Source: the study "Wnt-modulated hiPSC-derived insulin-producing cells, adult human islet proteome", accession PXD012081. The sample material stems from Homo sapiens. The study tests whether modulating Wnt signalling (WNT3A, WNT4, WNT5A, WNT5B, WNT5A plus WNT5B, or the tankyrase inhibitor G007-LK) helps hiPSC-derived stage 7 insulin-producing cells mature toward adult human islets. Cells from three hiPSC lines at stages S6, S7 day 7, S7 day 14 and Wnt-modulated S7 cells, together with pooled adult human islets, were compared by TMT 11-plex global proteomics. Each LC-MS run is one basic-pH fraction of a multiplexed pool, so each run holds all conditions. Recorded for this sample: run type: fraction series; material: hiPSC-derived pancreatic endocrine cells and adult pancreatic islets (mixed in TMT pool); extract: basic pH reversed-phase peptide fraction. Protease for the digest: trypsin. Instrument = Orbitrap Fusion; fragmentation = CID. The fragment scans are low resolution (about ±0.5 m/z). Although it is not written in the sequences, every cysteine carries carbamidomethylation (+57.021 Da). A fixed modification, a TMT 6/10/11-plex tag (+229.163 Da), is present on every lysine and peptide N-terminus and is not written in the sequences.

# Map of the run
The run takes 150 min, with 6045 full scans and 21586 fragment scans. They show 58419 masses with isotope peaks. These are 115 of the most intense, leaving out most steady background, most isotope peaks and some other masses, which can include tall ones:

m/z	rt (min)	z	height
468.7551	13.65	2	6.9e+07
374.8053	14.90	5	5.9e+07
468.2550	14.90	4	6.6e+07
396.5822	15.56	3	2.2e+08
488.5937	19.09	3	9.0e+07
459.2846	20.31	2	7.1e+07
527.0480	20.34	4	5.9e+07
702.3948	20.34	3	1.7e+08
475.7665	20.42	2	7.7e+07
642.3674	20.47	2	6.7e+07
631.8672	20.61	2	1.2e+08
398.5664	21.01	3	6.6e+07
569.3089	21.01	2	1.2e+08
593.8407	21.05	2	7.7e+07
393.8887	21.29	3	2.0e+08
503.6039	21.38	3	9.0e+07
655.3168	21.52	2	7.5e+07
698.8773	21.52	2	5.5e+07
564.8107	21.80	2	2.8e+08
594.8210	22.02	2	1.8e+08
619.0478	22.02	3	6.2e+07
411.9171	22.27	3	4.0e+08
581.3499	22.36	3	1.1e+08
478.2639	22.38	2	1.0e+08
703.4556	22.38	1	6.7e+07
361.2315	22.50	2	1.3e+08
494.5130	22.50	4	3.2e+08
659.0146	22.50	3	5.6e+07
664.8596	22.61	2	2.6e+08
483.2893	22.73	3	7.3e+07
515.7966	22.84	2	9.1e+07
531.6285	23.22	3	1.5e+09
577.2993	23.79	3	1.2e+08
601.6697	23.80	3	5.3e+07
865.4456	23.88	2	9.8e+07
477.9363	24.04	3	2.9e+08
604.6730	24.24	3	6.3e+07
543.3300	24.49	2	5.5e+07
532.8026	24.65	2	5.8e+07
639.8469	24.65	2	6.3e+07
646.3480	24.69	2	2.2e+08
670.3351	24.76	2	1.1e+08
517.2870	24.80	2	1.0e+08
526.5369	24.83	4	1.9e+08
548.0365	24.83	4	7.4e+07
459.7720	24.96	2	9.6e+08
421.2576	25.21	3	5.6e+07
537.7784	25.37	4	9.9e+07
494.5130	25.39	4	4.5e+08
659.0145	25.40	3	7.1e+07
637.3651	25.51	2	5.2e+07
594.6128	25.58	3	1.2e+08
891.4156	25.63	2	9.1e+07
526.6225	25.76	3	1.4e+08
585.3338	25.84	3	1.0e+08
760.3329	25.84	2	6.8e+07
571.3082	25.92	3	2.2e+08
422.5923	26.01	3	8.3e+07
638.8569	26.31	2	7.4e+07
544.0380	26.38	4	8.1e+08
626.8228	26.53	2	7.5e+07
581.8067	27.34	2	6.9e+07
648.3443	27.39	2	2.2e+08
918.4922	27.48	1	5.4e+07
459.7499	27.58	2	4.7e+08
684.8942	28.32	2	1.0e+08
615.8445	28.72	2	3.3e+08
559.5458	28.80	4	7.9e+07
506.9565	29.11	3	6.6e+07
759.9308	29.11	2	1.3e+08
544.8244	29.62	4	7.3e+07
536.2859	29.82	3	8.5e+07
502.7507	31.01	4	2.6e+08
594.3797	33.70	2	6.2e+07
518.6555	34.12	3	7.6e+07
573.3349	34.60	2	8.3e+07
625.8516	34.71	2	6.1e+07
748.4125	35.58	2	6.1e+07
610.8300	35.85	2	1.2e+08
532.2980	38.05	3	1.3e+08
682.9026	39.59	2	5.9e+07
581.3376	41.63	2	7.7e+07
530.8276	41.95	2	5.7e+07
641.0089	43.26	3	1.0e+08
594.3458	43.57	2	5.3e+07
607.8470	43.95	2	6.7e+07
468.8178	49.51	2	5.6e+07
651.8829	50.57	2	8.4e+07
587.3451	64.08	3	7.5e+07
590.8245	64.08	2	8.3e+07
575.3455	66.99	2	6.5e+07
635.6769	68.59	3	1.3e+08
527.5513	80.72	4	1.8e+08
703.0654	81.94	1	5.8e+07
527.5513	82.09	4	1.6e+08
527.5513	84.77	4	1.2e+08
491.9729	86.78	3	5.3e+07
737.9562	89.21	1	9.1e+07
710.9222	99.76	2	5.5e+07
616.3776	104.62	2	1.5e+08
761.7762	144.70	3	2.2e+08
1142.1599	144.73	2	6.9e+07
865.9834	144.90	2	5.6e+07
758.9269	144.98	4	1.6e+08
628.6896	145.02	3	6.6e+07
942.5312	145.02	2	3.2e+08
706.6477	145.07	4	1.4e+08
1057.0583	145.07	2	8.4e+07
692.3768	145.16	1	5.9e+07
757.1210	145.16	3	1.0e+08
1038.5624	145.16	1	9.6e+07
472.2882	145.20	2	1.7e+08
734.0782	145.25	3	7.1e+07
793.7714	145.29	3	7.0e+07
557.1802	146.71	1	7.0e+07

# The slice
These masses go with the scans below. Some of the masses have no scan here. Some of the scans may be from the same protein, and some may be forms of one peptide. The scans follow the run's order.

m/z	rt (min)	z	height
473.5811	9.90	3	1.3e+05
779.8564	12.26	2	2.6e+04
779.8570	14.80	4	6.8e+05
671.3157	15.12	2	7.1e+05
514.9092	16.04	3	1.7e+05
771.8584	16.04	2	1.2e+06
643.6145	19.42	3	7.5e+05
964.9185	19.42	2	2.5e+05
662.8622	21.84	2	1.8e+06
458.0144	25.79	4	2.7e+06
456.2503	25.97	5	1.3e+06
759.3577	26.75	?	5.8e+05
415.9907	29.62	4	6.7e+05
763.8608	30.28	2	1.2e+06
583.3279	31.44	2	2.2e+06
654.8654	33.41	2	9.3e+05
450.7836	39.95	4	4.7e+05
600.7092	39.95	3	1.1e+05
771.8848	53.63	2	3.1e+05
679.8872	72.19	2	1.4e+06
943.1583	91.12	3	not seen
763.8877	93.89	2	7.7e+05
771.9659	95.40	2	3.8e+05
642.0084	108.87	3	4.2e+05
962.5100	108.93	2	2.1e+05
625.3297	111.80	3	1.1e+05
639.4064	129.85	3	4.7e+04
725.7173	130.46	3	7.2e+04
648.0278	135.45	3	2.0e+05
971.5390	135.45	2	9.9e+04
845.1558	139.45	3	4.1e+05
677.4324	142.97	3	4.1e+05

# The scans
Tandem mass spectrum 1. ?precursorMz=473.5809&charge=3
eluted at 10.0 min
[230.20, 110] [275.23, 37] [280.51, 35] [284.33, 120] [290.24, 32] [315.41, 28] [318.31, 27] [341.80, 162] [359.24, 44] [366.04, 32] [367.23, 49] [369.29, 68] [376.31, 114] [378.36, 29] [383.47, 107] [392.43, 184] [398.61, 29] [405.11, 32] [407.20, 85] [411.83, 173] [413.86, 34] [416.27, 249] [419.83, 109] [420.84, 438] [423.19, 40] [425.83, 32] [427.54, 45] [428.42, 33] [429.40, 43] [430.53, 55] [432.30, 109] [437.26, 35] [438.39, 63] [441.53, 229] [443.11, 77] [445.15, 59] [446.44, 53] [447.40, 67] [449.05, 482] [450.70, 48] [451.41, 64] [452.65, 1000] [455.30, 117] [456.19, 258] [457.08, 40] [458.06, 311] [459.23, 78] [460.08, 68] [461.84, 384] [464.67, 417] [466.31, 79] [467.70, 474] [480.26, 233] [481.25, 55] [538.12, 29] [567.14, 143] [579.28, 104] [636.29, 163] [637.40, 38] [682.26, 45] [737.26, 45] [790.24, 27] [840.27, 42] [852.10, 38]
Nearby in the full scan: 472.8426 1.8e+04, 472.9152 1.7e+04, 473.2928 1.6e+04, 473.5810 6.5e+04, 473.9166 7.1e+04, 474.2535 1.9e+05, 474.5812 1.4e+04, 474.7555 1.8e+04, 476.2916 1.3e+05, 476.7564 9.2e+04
Peak identities: y3 +M[Oxidation]TR = 423.19 | y4 +G = 480.26 | y5 +V = 579.28 | y5 2+ = 290.24 | y6 +G = 636.29 | y7 +T = 737.26 | y7 2+ = 369.29 | b1 +H = 367.23 | b2 +V = 466.31 | b3 +T = 567.14 | b3 2+ = 284.33 | b4 +D = 682.26 | b4 2+ = 341.80 | b5 2+ +T = 392.43 | b6 2+ +G = 420.84 | b5-H2O 2+ = 383.47 | b6-H2O 2+ = 411.83 | a2 = 438.39 | p-H2O 3+ = 467.70 | y4 13C = 481.25 | y6 13C = 637.40
Suggested sequence: HVTDTGVGM[Oxidation]TR (0.99)
Source protein: Endoplasmin (HSP90B1, P14625)

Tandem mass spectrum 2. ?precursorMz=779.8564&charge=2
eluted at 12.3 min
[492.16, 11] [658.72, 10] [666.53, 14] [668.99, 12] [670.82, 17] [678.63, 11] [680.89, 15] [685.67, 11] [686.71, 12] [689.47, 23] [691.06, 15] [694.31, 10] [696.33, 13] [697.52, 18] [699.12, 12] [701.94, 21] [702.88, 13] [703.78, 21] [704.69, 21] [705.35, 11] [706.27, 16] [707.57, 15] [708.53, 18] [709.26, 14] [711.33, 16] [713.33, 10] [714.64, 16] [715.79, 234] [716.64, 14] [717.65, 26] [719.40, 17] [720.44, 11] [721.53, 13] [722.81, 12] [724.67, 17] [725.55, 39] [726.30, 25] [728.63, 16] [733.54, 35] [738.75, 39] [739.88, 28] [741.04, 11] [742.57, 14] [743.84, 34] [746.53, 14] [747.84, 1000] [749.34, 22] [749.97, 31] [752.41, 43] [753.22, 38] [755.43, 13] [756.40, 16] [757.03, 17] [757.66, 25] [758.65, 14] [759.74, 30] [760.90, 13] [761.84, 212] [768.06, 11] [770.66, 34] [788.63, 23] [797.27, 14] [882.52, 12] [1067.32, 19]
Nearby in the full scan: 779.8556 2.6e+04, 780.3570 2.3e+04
Peak identities: none
Suggested sequence: M[Oxidation]DNVTGGM[Oxidation]ETSR (0.90)
Source protein: Collectin-12 (COLEC12, Q5KU26)

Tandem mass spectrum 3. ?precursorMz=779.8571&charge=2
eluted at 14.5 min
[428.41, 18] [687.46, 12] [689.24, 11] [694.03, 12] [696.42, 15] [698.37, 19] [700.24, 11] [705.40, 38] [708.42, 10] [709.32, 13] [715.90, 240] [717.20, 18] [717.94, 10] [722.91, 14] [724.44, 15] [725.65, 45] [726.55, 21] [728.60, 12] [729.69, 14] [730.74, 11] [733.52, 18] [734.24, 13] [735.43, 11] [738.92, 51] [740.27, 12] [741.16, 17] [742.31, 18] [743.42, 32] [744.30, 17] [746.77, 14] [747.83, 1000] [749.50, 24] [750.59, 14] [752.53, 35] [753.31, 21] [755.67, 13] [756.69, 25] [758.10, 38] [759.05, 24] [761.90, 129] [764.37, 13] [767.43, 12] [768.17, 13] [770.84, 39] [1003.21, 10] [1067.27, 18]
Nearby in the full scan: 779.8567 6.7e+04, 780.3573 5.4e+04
Peak identities: b4 = 705.40 | p-H2O 2+ = 770.84
Suggested sequence: M[Oxidation]DNVTGGM[Oxidation]ETSR (0.90)
Source protein: Collectin-12 (COLEC12, Q5KU26)

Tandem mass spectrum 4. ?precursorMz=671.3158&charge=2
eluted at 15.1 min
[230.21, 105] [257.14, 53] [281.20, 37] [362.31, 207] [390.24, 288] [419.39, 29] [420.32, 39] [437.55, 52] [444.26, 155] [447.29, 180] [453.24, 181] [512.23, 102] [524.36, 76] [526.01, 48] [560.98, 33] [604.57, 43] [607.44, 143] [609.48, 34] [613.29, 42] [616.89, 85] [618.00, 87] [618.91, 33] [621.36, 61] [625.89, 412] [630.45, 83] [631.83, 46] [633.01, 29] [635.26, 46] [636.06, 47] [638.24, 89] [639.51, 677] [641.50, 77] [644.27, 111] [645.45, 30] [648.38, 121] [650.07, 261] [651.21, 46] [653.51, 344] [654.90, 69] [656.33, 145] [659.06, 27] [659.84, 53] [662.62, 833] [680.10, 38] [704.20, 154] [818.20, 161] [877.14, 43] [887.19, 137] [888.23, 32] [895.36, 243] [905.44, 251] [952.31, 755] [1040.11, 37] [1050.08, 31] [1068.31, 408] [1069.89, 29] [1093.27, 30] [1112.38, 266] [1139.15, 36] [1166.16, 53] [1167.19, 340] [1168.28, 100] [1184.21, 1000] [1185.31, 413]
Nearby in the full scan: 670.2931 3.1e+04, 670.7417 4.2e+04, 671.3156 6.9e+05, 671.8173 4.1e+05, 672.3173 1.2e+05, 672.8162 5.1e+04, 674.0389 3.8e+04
Peak identities: y4 = 524.36 | y5 +N = 638.24 | y7 +PC = 895.36 | y8 +G = 952.31 | b1 +C = 390.24 | b2 +G = 447.29 | b4 +PC = 704.20 | b5 +N = 818.20 | b6 +S = 905.44 | b7 +Y = 1068.31 | b8 +V = 1167.19 | y2-NH3 = 257.14 | b6-H2O = 887.19 | a1 = 362.31 | p-H2O 2+ = 662.62 | b8 13C = 1168.28
Suggested sequence: CGPCNSYVR (0.99)

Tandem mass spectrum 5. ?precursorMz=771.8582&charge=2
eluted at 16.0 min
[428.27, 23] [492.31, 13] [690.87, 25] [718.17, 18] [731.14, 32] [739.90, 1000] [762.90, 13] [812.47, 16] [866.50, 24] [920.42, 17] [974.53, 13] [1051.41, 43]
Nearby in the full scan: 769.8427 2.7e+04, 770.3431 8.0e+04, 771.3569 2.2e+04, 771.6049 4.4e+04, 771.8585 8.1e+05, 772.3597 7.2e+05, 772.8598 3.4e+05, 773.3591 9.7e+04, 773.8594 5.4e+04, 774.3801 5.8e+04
Peak identities: none
Suggested sequence: M[Oxidation]DNVTGGMETSR (0.85)
Source protein: Collectin-12 (COLEC12, Q5KU26)

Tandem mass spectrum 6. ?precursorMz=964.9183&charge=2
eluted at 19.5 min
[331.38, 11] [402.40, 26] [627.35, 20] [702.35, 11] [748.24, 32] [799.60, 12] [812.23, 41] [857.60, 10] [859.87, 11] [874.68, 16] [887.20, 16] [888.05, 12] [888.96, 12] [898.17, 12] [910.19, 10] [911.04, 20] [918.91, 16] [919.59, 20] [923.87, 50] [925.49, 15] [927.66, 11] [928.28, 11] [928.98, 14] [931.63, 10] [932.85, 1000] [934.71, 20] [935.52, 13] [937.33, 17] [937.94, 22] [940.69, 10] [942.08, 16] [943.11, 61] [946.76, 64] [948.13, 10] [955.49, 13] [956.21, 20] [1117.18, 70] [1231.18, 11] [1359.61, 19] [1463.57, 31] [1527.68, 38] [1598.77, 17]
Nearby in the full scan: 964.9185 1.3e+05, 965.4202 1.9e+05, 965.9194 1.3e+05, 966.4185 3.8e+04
Peak identities: y6 = 812.23 | y13 = 1527.68 | b2 +TA = 402.40 | b4 +PQ = 627.35 | p-H2O 2+ = 956.21
Suggested sequence: TAPQASGCDLM[Oxidation]CCGR (0.90)
Source protein: Protein Wnt-7a (WNT7A, O00755)

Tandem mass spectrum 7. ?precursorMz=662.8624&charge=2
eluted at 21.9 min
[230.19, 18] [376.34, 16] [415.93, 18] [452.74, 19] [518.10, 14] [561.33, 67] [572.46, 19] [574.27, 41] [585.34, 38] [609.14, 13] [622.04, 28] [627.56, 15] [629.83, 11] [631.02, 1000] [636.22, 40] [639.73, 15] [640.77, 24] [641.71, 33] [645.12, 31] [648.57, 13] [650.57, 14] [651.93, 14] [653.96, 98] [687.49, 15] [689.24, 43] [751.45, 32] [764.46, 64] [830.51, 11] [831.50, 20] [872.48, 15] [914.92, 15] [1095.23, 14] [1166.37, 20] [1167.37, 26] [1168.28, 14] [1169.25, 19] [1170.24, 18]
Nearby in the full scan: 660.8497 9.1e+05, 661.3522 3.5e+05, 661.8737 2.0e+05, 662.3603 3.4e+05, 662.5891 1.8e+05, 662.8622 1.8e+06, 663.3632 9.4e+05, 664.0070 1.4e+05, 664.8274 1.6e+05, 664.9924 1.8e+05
Peak identities: y3 +LM[Oxidation]K = 636.22 | y4 +D = 751.45 | b3 +TQD = 574.27 | b4 +D = 689.24 | p-H2O 2+ = 653.96
Suggested sequence: TQDDLM[Oxidation]K (0.90)
Source protein: Isoform 2 of Band 4.1-like protein 3 (EPB41L3, Q9Y2J2-2) (or a close relative)

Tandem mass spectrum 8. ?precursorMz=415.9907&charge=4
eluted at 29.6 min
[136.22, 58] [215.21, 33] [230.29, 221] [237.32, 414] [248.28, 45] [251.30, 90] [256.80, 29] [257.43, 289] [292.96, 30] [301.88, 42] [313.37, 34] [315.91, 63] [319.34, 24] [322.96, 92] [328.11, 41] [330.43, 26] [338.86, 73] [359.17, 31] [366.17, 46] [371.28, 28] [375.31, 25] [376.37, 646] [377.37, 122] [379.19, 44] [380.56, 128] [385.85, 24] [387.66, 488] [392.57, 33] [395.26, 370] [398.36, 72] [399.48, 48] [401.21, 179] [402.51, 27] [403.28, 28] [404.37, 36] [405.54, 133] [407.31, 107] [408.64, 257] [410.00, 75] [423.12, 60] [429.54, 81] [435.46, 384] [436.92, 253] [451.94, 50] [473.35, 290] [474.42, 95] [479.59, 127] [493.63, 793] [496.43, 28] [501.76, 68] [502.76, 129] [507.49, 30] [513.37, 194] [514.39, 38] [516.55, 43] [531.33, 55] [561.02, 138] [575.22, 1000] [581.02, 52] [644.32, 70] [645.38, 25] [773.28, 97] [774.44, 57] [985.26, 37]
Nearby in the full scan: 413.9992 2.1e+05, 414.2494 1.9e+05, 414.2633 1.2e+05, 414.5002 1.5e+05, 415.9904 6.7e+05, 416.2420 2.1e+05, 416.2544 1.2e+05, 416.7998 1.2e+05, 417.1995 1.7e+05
Peak identities: y1 +K = 376.37 | y2 +H = 513.37 | y2 2+ = 257.43 | y4 2+ +IY = 395.26 | y5 2+ +L = 451.94 | y6 2+ +E = 516.55 | y7 2+ +E = 581.02 | y7 3+ = 387.66 | b2 2+ +RD = 251.30 | b4 2+ +EE = 380.56 | b5 2+ +L = 436.92 | b6 2+ +I = 493.63 | b7 2+ +Y = 575.22 | b8 3+ +H = 429.54 | a2 = 473.35 | imm(Y) = 136.22 | y1 13C = 377.37 | y2 13C = 514.39
Suggested sequence: RDEELIYHK (0.99)
Source protein: Endothelin-converting enzyme 1 (ECE1, P42892)

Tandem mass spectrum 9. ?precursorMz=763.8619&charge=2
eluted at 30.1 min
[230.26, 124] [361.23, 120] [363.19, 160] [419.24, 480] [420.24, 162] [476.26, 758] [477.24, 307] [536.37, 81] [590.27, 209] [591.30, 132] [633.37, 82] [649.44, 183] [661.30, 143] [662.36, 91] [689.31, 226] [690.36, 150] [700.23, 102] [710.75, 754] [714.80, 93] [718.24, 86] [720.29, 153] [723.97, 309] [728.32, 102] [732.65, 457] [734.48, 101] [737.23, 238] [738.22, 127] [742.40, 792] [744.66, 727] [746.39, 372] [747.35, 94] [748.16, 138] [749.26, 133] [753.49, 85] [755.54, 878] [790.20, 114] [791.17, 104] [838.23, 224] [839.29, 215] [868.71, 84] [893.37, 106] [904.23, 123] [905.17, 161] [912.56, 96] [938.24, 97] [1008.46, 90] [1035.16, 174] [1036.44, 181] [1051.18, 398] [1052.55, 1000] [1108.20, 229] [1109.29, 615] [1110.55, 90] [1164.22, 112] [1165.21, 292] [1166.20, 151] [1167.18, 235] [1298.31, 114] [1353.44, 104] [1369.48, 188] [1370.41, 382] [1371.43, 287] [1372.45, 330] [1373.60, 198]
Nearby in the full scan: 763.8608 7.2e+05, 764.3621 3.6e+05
Peak identities: y3 +TSR = 363.19 | y7 = 737.23 | y8 +T = 838.23 | y10 +NV = 1051.18 | b1 +M = 361.23 | b2 +D = 476.26 | b3 +N = 590.27 | b4 +V = 689.31 | b5 +T = 790.20 | b7 +GG = 904.23 | y7-NH3 = 720.29 | a4 = 661.30 | b2 13C = 477.24 | y7 13C = 738.22
Suggested sequence: MDNVTGGMETSR (0.99)
Source protein: Collectin-12 (COLEC12, Q5KU26)

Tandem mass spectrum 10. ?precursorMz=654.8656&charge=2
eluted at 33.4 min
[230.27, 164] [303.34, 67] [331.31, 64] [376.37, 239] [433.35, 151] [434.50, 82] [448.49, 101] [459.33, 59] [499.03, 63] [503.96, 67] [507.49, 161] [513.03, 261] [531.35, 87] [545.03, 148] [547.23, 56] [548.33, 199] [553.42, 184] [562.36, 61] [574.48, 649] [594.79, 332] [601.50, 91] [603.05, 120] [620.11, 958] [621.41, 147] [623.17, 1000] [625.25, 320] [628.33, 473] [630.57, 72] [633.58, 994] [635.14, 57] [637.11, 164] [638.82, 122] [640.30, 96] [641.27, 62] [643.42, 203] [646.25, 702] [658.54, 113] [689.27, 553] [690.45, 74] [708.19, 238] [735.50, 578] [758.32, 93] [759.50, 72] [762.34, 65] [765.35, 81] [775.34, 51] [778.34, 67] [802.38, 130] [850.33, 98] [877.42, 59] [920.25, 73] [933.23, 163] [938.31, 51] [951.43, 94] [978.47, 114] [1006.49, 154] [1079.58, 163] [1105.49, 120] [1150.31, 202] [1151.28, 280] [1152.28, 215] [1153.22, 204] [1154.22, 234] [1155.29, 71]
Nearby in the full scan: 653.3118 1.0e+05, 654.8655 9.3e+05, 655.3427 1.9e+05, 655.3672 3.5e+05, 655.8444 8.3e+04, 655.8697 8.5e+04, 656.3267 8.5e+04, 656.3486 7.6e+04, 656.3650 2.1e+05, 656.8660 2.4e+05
Against scan 7, the neutral mass is about 15.99 Da lighter. Shared peaks include scan 7's b3 and b4. Moved by the same mass: scan 7's y3 to 620.11, y4 to 735.50.
Peak identities: y1 +K = 376.37 | y2 +M = 507.49 | y3 +L = 620.11 | y4 +D = 735.50 | y5 +D = 850.33 | y6 +Q = 978.47 | b1 +T = 331.31 | b2 +Q = 459.33 | b3 +D = 574.48 | b4 +D = 689.27 | b5 +L = 802.38 | a1 = 303.34 | p-H2O 2+ = 646.25 | b4 13C = 690.45
Suggested sequence: TQDDLMK (0.99)
Source protein: Isoform 2 of Band 4.1-like protein 3 (EPB41L3, Q9Y2J2-2) (or a close relative)

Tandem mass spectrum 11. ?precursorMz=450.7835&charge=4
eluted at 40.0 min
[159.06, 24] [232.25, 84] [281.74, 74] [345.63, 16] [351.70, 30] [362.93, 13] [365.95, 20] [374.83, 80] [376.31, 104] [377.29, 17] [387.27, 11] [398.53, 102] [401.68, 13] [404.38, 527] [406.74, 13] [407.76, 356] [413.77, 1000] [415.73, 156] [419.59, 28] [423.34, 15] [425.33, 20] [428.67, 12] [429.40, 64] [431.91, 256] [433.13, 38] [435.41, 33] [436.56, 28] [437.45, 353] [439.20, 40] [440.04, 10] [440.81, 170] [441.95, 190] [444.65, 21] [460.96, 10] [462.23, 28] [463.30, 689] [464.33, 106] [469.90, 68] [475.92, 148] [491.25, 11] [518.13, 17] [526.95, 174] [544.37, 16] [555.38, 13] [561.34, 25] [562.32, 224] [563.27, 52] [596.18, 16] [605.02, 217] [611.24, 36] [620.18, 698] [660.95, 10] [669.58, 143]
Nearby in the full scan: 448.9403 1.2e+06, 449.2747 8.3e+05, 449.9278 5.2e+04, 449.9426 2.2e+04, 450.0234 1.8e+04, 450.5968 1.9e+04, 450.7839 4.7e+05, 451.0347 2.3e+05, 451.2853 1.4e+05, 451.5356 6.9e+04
Peak identities: y1 +K = 376.31 | y2 +S = 463.30 | y2 2+ = 232.25 | y3 +V = 562.32 | y3 2+ = 281.74 | y4 2+ +W = 374.83 | y5 2+ +T = 425.33 | b5 2+ = 526.95 | b6 2+ +W = 620.18 | b6 3+ = 413.77 | b7 2+ +V = 669.58 | imm(W) = 159.06 | y1 13C = 377.29 | y2 13C = 464.33 | y3 13C = 563.27
Suggested sequence: KHINTWVSK (0.99)
Source protein: Serpin B9 (SERPINB9, P50453)

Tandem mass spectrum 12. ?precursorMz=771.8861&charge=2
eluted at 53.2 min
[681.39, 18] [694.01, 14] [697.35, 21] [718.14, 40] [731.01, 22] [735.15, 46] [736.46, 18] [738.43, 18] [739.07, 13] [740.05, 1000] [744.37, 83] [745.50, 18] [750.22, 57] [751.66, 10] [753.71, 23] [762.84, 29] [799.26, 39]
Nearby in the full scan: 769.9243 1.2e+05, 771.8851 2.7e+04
Peak identities: y7 = 744.37 | b4 = 799.26 | p-H2O 2+ = 762.84 | y7 13C = 745.50
Suggested sequence: FCM[Oxidation]DGVQTALR (0.60)
Source protein: Conserved oligomeric Golgi complex subunit 4 (COG4, Q9H9E3), if the peptide is right

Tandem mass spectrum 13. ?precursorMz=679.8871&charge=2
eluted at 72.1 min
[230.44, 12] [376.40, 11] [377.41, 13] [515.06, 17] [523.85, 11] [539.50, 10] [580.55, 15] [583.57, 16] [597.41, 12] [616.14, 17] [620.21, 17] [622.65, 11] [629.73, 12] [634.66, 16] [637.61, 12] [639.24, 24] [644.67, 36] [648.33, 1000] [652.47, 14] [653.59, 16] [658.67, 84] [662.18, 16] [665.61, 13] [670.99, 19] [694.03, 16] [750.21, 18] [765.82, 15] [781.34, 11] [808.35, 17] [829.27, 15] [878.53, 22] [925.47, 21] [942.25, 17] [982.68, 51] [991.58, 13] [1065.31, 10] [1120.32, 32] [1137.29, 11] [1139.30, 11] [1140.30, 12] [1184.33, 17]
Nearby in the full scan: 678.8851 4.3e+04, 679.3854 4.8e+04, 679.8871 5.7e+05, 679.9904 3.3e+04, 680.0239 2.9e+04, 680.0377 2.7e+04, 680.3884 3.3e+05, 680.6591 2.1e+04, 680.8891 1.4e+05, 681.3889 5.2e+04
Peak identities: y6 = 658.67 | y9 +PGI = 925.47 | y10 +G = 982.68
Suggested sequence: M[Oxidation]GPGIGAILER (0.90)
Source protein: Myelin expression factor 2 (MYEF2, Q9P2K5)

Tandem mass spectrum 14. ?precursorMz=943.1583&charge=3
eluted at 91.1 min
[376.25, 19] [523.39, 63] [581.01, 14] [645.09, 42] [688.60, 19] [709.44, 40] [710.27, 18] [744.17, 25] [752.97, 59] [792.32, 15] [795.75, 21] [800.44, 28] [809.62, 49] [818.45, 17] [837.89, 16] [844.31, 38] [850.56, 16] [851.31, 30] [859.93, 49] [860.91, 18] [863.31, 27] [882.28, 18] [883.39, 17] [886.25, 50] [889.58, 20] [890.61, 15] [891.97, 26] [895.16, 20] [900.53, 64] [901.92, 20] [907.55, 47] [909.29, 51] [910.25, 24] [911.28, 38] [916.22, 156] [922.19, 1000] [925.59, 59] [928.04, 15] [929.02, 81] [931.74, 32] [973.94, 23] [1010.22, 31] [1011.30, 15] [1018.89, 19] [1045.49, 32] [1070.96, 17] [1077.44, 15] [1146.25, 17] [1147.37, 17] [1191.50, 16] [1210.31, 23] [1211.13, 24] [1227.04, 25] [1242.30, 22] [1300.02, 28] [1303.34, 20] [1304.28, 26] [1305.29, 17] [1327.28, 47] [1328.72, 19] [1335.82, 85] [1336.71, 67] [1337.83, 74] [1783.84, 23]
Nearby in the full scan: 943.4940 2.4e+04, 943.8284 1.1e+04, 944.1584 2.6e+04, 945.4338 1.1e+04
Peak identities: y19 2+ = 1242.30 | b7 2+ = 645.09 | b8 2+ +E = 709.44 | b9 2+ +S = 752.97 | b10 2+ +I = 809.62 | b11 2+ +T = 859.93 | b19 2+ = 1327.28 | b10-H2O 2+ = 800.44 | b12-H2O 2+ = 900.53 | b17-H2O 2+ = 1211.13
Suggested sequence: DSLEKQEESITVQTMM[Oxidation]NTLR (0.50) / DSLEKQEESITVQTM[Oxidation]MNTLR (0.50)
Source protein: Secernin-1 (SCRN1, Q12765)

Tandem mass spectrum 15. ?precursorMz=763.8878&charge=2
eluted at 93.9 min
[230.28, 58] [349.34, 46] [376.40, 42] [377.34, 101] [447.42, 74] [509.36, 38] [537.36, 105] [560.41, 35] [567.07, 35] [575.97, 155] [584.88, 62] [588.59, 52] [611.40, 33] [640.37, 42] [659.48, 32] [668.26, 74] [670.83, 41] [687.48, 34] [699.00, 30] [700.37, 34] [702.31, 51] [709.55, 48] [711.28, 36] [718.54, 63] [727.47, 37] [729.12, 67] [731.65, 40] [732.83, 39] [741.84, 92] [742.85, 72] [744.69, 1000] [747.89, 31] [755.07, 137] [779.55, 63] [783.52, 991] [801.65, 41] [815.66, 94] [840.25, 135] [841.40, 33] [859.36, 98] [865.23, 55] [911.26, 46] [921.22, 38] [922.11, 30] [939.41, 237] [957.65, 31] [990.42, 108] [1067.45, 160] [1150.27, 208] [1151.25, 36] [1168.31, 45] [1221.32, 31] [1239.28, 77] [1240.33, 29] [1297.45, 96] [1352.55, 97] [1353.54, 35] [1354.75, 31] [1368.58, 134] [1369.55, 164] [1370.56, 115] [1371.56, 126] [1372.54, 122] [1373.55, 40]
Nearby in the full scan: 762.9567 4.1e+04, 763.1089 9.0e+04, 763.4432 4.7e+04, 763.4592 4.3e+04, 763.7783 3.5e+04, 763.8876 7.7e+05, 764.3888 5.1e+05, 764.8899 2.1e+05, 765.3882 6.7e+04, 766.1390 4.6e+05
Peak identities: y6 = 687.48 | y7 +G = 744.69 | y8 +D = 859.36 | y9 +M = 990.42 | y10 2+ +C = 575.97 | b1 +F = 377.34 | b2 +C = 537.36 | b3 +M = 668.26 | b4 +D = 783.52 | b5 +G = 840.25 | b6 +V = 939.41 | b7 +Q = 1067.45 | b8 +T = 1168.31 | b10 +AL = 1352.55 | y7-NH3 = 727.47 | b6-H2O = 921.22 | a1 = 349.34 | a2 = 509.36 | a3 = 640.37 | y10 or b8-H2O = 1150.27 | p-H2O 2+ = 755.07 | b10 13C = 1353.54
Suggested sequence: FCMDGVQTALR (0.99)
Source protein: Conserved oligomeric Golgi complex subunit 4 (COG4, Q9H9E3)

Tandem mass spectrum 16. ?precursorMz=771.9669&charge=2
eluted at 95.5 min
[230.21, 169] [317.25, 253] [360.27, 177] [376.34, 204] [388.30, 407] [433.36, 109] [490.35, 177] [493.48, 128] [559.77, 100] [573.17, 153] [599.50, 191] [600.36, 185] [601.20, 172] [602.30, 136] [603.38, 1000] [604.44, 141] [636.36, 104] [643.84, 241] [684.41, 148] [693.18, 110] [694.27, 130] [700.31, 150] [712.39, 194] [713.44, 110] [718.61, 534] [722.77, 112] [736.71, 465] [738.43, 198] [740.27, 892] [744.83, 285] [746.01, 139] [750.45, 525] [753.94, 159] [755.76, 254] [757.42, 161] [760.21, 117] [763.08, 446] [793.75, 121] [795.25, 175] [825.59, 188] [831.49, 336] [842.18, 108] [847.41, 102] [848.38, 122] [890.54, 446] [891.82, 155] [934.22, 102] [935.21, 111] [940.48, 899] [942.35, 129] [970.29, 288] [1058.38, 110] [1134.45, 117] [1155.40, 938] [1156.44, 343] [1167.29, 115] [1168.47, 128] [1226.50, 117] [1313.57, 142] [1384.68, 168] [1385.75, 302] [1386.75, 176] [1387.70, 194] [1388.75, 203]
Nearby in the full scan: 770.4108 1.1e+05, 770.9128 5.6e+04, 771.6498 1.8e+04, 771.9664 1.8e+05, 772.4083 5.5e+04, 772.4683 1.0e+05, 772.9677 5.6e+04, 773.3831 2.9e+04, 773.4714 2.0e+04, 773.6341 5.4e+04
Peak identities: y1 +K = 376.34 | y2 +N = 490.35 | y3 +L = 603.38 | y4 +D = 718.61 | y5 +L = 831.49 | y9 = 1155.40 | b1 +S = 317.25 | b2 +A = 388.30 | b5 +PGG = 599.50 | b6 +I = 712.39 | b7 +L = 825.59 | b8 +D = 940.48 | a2 = 360.27 | p-H2O 2+ = 763.08 | y3 13C = 604.44 | b6 13C = 713.44 | y9 13C = 1156.44
Suggested sequence: SAPGGILDLNK (0.99)
Source protein: Transcription factor E2F6 (E2F6, O75461)

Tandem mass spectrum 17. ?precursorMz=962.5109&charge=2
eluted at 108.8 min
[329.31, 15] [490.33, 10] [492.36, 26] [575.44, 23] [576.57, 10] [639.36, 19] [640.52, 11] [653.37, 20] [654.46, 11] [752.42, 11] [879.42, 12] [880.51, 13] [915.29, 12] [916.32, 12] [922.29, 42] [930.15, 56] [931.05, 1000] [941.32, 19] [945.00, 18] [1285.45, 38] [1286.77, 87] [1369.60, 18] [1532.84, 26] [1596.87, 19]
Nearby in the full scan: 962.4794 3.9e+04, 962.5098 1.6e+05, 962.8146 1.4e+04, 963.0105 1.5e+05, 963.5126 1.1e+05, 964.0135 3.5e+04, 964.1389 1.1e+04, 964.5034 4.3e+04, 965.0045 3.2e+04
Peak identities: y2 +NK = 490.33 | y3 +Y = 653.37 | y4 +V = 752.42 | b2 +VY = 492.36 | b3 +M[Oxidation] = 639.36 | y3 13C = 654.46
Suggested sequence: VYM[Oxidation]PCLYVYNK (0.90)
Source protein: Developmentally-regulated GTP-binding protein 2 (DRG2, P55039)

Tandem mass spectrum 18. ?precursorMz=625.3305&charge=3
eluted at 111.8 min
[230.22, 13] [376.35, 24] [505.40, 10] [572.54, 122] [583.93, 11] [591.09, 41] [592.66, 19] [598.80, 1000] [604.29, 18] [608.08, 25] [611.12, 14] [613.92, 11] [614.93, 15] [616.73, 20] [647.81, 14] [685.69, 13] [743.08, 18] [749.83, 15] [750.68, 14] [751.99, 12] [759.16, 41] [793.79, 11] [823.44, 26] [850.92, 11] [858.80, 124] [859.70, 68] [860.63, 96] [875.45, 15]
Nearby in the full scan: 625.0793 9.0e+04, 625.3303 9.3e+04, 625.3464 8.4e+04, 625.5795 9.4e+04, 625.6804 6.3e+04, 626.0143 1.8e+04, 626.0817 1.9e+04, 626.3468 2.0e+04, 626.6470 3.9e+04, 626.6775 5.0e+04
Peak identities: none
Suggested sequence: unassigned

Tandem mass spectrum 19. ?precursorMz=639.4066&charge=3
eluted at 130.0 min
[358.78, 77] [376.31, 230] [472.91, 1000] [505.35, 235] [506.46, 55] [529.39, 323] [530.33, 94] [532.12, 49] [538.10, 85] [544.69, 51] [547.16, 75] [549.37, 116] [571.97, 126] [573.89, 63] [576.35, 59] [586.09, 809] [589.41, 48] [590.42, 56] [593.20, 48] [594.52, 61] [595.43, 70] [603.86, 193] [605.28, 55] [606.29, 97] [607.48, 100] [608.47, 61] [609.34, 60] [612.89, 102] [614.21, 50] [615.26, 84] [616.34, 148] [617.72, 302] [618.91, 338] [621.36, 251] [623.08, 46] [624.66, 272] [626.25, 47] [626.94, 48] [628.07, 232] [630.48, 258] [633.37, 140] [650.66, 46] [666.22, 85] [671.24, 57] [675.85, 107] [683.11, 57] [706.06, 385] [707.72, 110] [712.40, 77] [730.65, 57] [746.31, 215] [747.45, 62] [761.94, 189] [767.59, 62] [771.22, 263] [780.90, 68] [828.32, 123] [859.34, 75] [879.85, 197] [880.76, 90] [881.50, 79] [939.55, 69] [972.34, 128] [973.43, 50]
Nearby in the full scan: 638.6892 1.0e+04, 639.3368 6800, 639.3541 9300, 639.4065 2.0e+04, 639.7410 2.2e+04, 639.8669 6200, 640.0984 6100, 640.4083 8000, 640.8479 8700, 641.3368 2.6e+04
Peak identities: y1 +K = 376.31 | y2 +E = 505.35 | y3 +Q = 633.37 | y4 +L = 746.31 | b2 2+ +KE = 358.78 | b4 2+ +LD = 472.91 | b5 2+ +I = 529.39 | b6 2+ +L = 586.09 | b9 2+ +LQE = 771.22 | y3-NH3 = 616.34 | b9-H2O 2+ = 761.94 | y2 13C = 506.46 | y4 13C = 747.45
Suggested sequence: KELDILLQEK (0.99)
Source protein: ATP-dependent DNA/RNA helicase DHX36 (DHX36, Q9H2U1)

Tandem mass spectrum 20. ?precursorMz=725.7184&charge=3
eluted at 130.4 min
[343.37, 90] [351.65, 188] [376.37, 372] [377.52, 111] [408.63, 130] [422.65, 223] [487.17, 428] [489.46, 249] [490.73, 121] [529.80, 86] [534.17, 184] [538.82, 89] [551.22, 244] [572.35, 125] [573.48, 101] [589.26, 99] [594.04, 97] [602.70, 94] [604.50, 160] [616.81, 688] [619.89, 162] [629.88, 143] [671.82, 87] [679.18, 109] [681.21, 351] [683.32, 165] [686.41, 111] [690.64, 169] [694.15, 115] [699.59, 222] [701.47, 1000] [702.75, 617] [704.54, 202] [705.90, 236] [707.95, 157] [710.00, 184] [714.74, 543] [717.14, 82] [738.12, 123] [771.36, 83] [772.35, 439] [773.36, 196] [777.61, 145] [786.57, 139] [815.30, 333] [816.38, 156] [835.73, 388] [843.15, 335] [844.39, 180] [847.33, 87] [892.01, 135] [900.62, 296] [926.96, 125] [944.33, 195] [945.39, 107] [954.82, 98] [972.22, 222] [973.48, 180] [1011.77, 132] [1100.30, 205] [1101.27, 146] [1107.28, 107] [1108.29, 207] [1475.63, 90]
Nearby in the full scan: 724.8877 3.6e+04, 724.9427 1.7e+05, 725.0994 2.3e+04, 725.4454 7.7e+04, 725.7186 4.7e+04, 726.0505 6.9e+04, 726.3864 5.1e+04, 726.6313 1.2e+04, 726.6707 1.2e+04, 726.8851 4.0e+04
Peak identities: y1 +K = 376.37 | y4 +PDL = 701.47 | y5 +N = 815.30 | y6 +E = 944.33 | y10 2+ = 702.75 | b3 +NVE = 572.35 | b5 +SI = 772.35 | b6 +A = 843.15 | b7 +E = 972.22 | b7 2+ = 487.17 | b8 +Q = 1100.30 | b10 2+ +ME = 681.21 | b11 2+ +N = 738.12 | b12 2+ +P = 786.57 | b14 2+ +DL = 900.62 | y4-H2O = 683.32 | b10-H2O 2+ = 671.82 | y1 13C = 377.52 | b5 13C = 773.36 | y5 13C = 816.38 | y6 13C = 945.39 | b8 13C = 1101.27
Suggested sequence: NVESIAEQMENPDLK (0.99)
Source protein: NAD-dependent protein deacetylase sirtuin-1 (SIRT1, Q96EB6)

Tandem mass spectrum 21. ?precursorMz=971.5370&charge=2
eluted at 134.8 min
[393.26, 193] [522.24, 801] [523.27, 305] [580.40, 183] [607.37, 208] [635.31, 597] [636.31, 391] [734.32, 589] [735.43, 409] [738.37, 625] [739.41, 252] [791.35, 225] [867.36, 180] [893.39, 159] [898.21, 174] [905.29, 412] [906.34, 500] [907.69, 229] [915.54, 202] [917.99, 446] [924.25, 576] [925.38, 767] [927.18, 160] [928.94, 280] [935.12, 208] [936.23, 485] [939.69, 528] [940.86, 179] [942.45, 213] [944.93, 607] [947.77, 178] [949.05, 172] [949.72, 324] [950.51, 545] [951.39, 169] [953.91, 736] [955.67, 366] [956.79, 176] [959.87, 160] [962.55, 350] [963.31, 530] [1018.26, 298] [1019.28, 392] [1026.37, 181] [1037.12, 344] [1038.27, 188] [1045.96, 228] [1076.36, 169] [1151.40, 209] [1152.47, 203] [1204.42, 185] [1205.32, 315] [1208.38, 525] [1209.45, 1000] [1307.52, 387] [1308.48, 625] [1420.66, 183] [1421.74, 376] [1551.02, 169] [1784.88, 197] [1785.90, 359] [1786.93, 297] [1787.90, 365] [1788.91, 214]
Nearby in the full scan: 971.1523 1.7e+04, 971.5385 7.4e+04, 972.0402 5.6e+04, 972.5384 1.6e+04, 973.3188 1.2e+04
Peak identities: y3 +FGK = 580.40 | y5 +GT = 738.37 | y6 +E = 867.36 | y7 +G = 924.25 | y9 +NL = 1151.40 | y10 +G = 1208.38 | y11 +V = 1307.52 | y12 +I = 1420.66 | b1 +Y = 393.26 | b2 +E = 522.24 | b3 +I = 635.31 | b4 +V = 734.32 | b5 +G = 791.35 | b6 +N = 905.29 | b7 +L = 1018.26 | b9 +GE = 1204.42 | a3 = 607.37 | p-H2O 2+ = 962.55 | b2 13C = 523.27 | y5 13C = 739.41
Suggested sequence: YEIVGNLGEGTFGK (0.99)
Source protein: Dual specificity protein kinase CLK3 (CLK3, P49761)

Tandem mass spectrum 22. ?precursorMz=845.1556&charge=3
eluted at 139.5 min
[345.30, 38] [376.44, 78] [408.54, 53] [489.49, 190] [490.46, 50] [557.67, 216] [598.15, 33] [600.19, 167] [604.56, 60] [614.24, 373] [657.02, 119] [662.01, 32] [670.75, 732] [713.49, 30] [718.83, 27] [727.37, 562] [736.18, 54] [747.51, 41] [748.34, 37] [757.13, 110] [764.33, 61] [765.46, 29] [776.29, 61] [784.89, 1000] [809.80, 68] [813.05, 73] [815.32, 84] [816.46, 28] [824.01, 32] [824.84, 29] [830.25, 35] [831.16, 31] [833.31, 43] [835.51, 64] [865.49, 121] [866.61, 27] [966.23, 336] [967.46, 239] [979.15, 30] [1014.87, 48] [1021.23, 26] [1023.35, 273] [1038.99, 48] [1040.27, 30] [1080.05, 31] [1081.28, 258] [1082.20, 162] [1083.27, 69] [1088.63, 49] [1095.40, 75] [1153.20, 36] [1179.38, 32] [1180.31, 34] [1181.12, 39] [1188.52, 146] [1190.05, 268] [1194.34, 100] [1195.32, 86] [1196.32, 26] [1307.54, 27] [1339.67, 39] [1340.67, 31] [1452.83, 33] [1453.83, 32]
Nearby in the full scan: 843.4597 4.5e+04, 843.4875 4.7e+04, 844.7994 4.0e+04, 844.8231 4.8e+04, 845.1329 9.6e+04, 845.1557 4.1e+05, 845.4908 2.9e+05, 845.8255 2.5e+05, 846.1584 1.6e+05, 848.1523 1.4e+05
Peak identities: y4 = 764.33 | y5 +T = 865.49 | y6 +T = 966.23 | y7 +N[Deamidated] = 1081.28 | y8 +L = 1194.34 | y9 +L = 1307.54 | b3 +DLK = 815.32 | b6 2+ +PSN = 557.67 | b7 2+ +L = 614.24 | b8 +L = 1339.67 | b8 2+ = 670.75 | b9 +L = 1452.83 | b9 2+ = 727.37 | b10 2+ +N[Deamidated] = 784.89 | b14 2+ = 1023.35 | y4 13C = 765.46 | b3 13C = 816.46 | y5 13C = 866.61 | y7 13C = 1082.20 | y8 13C = 1195.32 | b8 13C = 1340.67 | b9 13C = 1453.83
Suggested sequence: DLKPSNLLLN[Deamidated]TTCDLK (0.45) / DLKPSNLLIN[Deamidated]TTCDLK (0.45) / DLKPSN[Deamidated]LLLNTTCDLK (0.05)
Source protein: Mitogen-activated protein kinase 1 (MAPK1, P28482) (or a close relative)

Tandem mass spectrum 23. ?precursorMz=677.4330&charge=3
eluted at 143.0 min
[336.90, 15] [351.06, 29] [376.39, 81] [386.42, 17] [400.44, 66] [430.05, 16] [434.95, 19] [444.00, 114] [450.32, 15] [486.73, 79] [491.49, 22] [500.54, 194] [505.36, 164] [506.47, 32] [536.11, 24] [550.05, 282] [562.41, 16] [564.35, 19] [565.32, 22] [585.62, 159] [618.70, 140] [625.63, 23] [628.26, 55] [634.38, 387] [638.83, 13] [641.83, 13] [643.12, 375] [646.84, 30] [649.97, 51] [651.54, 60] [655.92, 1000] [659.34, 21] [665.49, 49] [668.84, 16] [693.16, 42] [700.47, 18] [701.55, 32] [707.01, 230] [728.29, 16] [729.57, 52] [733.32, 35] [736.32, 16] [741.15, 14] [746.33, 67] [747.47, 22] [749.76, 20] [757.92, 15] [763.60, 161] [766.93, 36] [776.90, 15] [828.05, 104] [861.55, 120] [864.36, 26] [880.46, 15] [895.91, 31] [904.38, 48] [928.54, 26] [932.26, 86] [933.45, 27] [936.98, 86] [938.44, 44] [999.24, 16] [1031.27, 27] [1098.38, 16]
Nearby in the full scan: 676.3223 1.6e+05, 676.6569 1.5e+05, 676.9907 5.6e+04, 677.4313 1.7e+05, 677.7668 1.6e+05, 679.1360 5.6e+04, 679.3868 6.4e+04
Peak identities: y1 +K = 376.39 | y2 +E = 505.36 | y3 +L = 618.70 | y5 +DQ = 861.55 | b3 2+ +KLV = 400.44 | b4 2+ +S = 444.00 | b5 2+ +I = 500.54 | b6 2+ +V = 550.05 | b7 2+ +A = 585.62 | b8 2+ +D = 643.12 | b9 2+ +Q = 707.01 | b10 2+ +L = 763.60 | b11 2+ +E = 828.05 | y4-NH3 = 729.57 | b8-H2O 2+ or b8-NH3 2+ = 634.38 | y2 13C = 506.47
Suggested sequence: KLVSIVADQLEK (0.99)
Source protein: UDP-N-acetylglucosamine--peptide N-acetylglucosaminyltransferase 110 kDa subunit (OGT, O15294)

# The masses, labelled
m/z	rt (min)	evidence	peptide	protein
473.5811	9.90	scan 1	HVTDTGVGM[Oxidation]TR	HSP90B1
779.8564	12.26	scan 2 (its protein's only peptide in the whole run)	M[Oxidation]DNVTGGM[Oxidation]ETSR	COLEC12 (rests on one peptide)
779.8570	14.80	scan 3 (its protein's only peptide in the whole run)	M[Oxidation]DNVTGGM[Oxidation]ETSR	COLEC12 (rests on one peptide)
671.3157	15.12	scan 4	CGPCNSYVR	-
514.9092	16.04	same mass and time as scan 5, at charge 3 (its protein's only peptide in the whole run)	M[Oxidation]DNVTGGMETSR	COLEC12 (rests on one peptide)
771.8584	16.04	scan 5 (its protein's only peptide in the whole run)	M[Oxidation]DNVTGGMETSR	COLEC12 (rests on one peptide)
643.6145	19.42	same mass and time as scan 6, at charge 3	TAPQASGCDLM[Oxidation]CCGR	WNT7A
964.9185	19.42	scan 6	TAPQASGCDLM[Oxidation]CCGR	WNT7A
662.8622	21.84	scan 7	TQDDLM[Oxidation]K	EPB41L3 (or a close relative)
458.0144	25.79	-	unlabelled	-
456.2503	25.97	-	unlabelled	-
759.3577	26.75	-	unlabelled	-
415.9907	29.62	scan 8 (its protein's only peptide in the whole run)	RDEELIYHK	ECE1 (rests on one peptide)
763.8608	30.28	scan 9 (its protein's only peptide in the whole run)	MDNVTGGMETSR	COLEC12 (rests on one peptide)
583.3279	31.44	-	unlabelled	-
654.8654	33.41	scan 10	TQDDLMK	EPB41L3 (or a close relative)
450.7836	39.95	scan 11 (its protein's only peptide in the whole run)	KHINTWVSK	SERPINB9 (rests on one peptide)
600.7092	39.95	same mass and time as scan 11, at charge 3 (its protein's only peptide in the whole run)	KHINTWVSK	SERPINB9 (rests on one peptide)
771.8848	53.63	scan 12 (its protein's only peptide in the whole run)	FCM[Oxidation]DGVQTALR (uncertain)	COG4, if the peptide is right (rests on one peptide)
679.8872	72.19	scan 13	M[Oxidation]GPGIGAILER	MYEF2
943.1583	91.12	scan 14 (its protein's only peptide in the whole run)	DSLEKQEESITVQTMM[Oxidation]NTLR (site uncertain)	SCRN1 (rests on one peptide)
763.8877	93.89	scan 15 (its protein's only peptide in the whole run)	FCMDGVQTALR	COG4 (rests on one peptide)
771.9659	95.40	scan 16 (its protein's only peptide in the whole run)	SAPGGILDLNK	E2F6 (rests on one peptide)
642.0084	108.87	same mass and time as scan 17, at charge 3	VYM[Oxidation]PCLYVYNK	DRG2
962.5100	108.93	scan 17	VYM[Oxidation]PCLYVYNK	DRG2
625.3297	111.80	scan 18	unlabelled	-
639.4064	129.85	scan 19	KELDILLQEK	DHX36
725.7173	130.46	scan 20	NVESIAEQMENPDLK	SIRT1
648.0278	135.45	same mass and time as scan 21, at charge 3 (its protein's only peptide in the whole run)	YEIVGNLGEGTFGK	CLK3 (rests on one peptide)
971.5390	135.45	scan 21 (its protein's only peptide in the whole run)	YEIVGNLGEGTFGK	CLK3 (rests on one peptide)
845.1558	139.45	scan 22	DLKPSNLLLN[Deamidated]TTCDLK (site uncertain)	MAPK1 (or a close relative)
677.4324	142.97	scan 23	KLVSIVADQLEK	OGT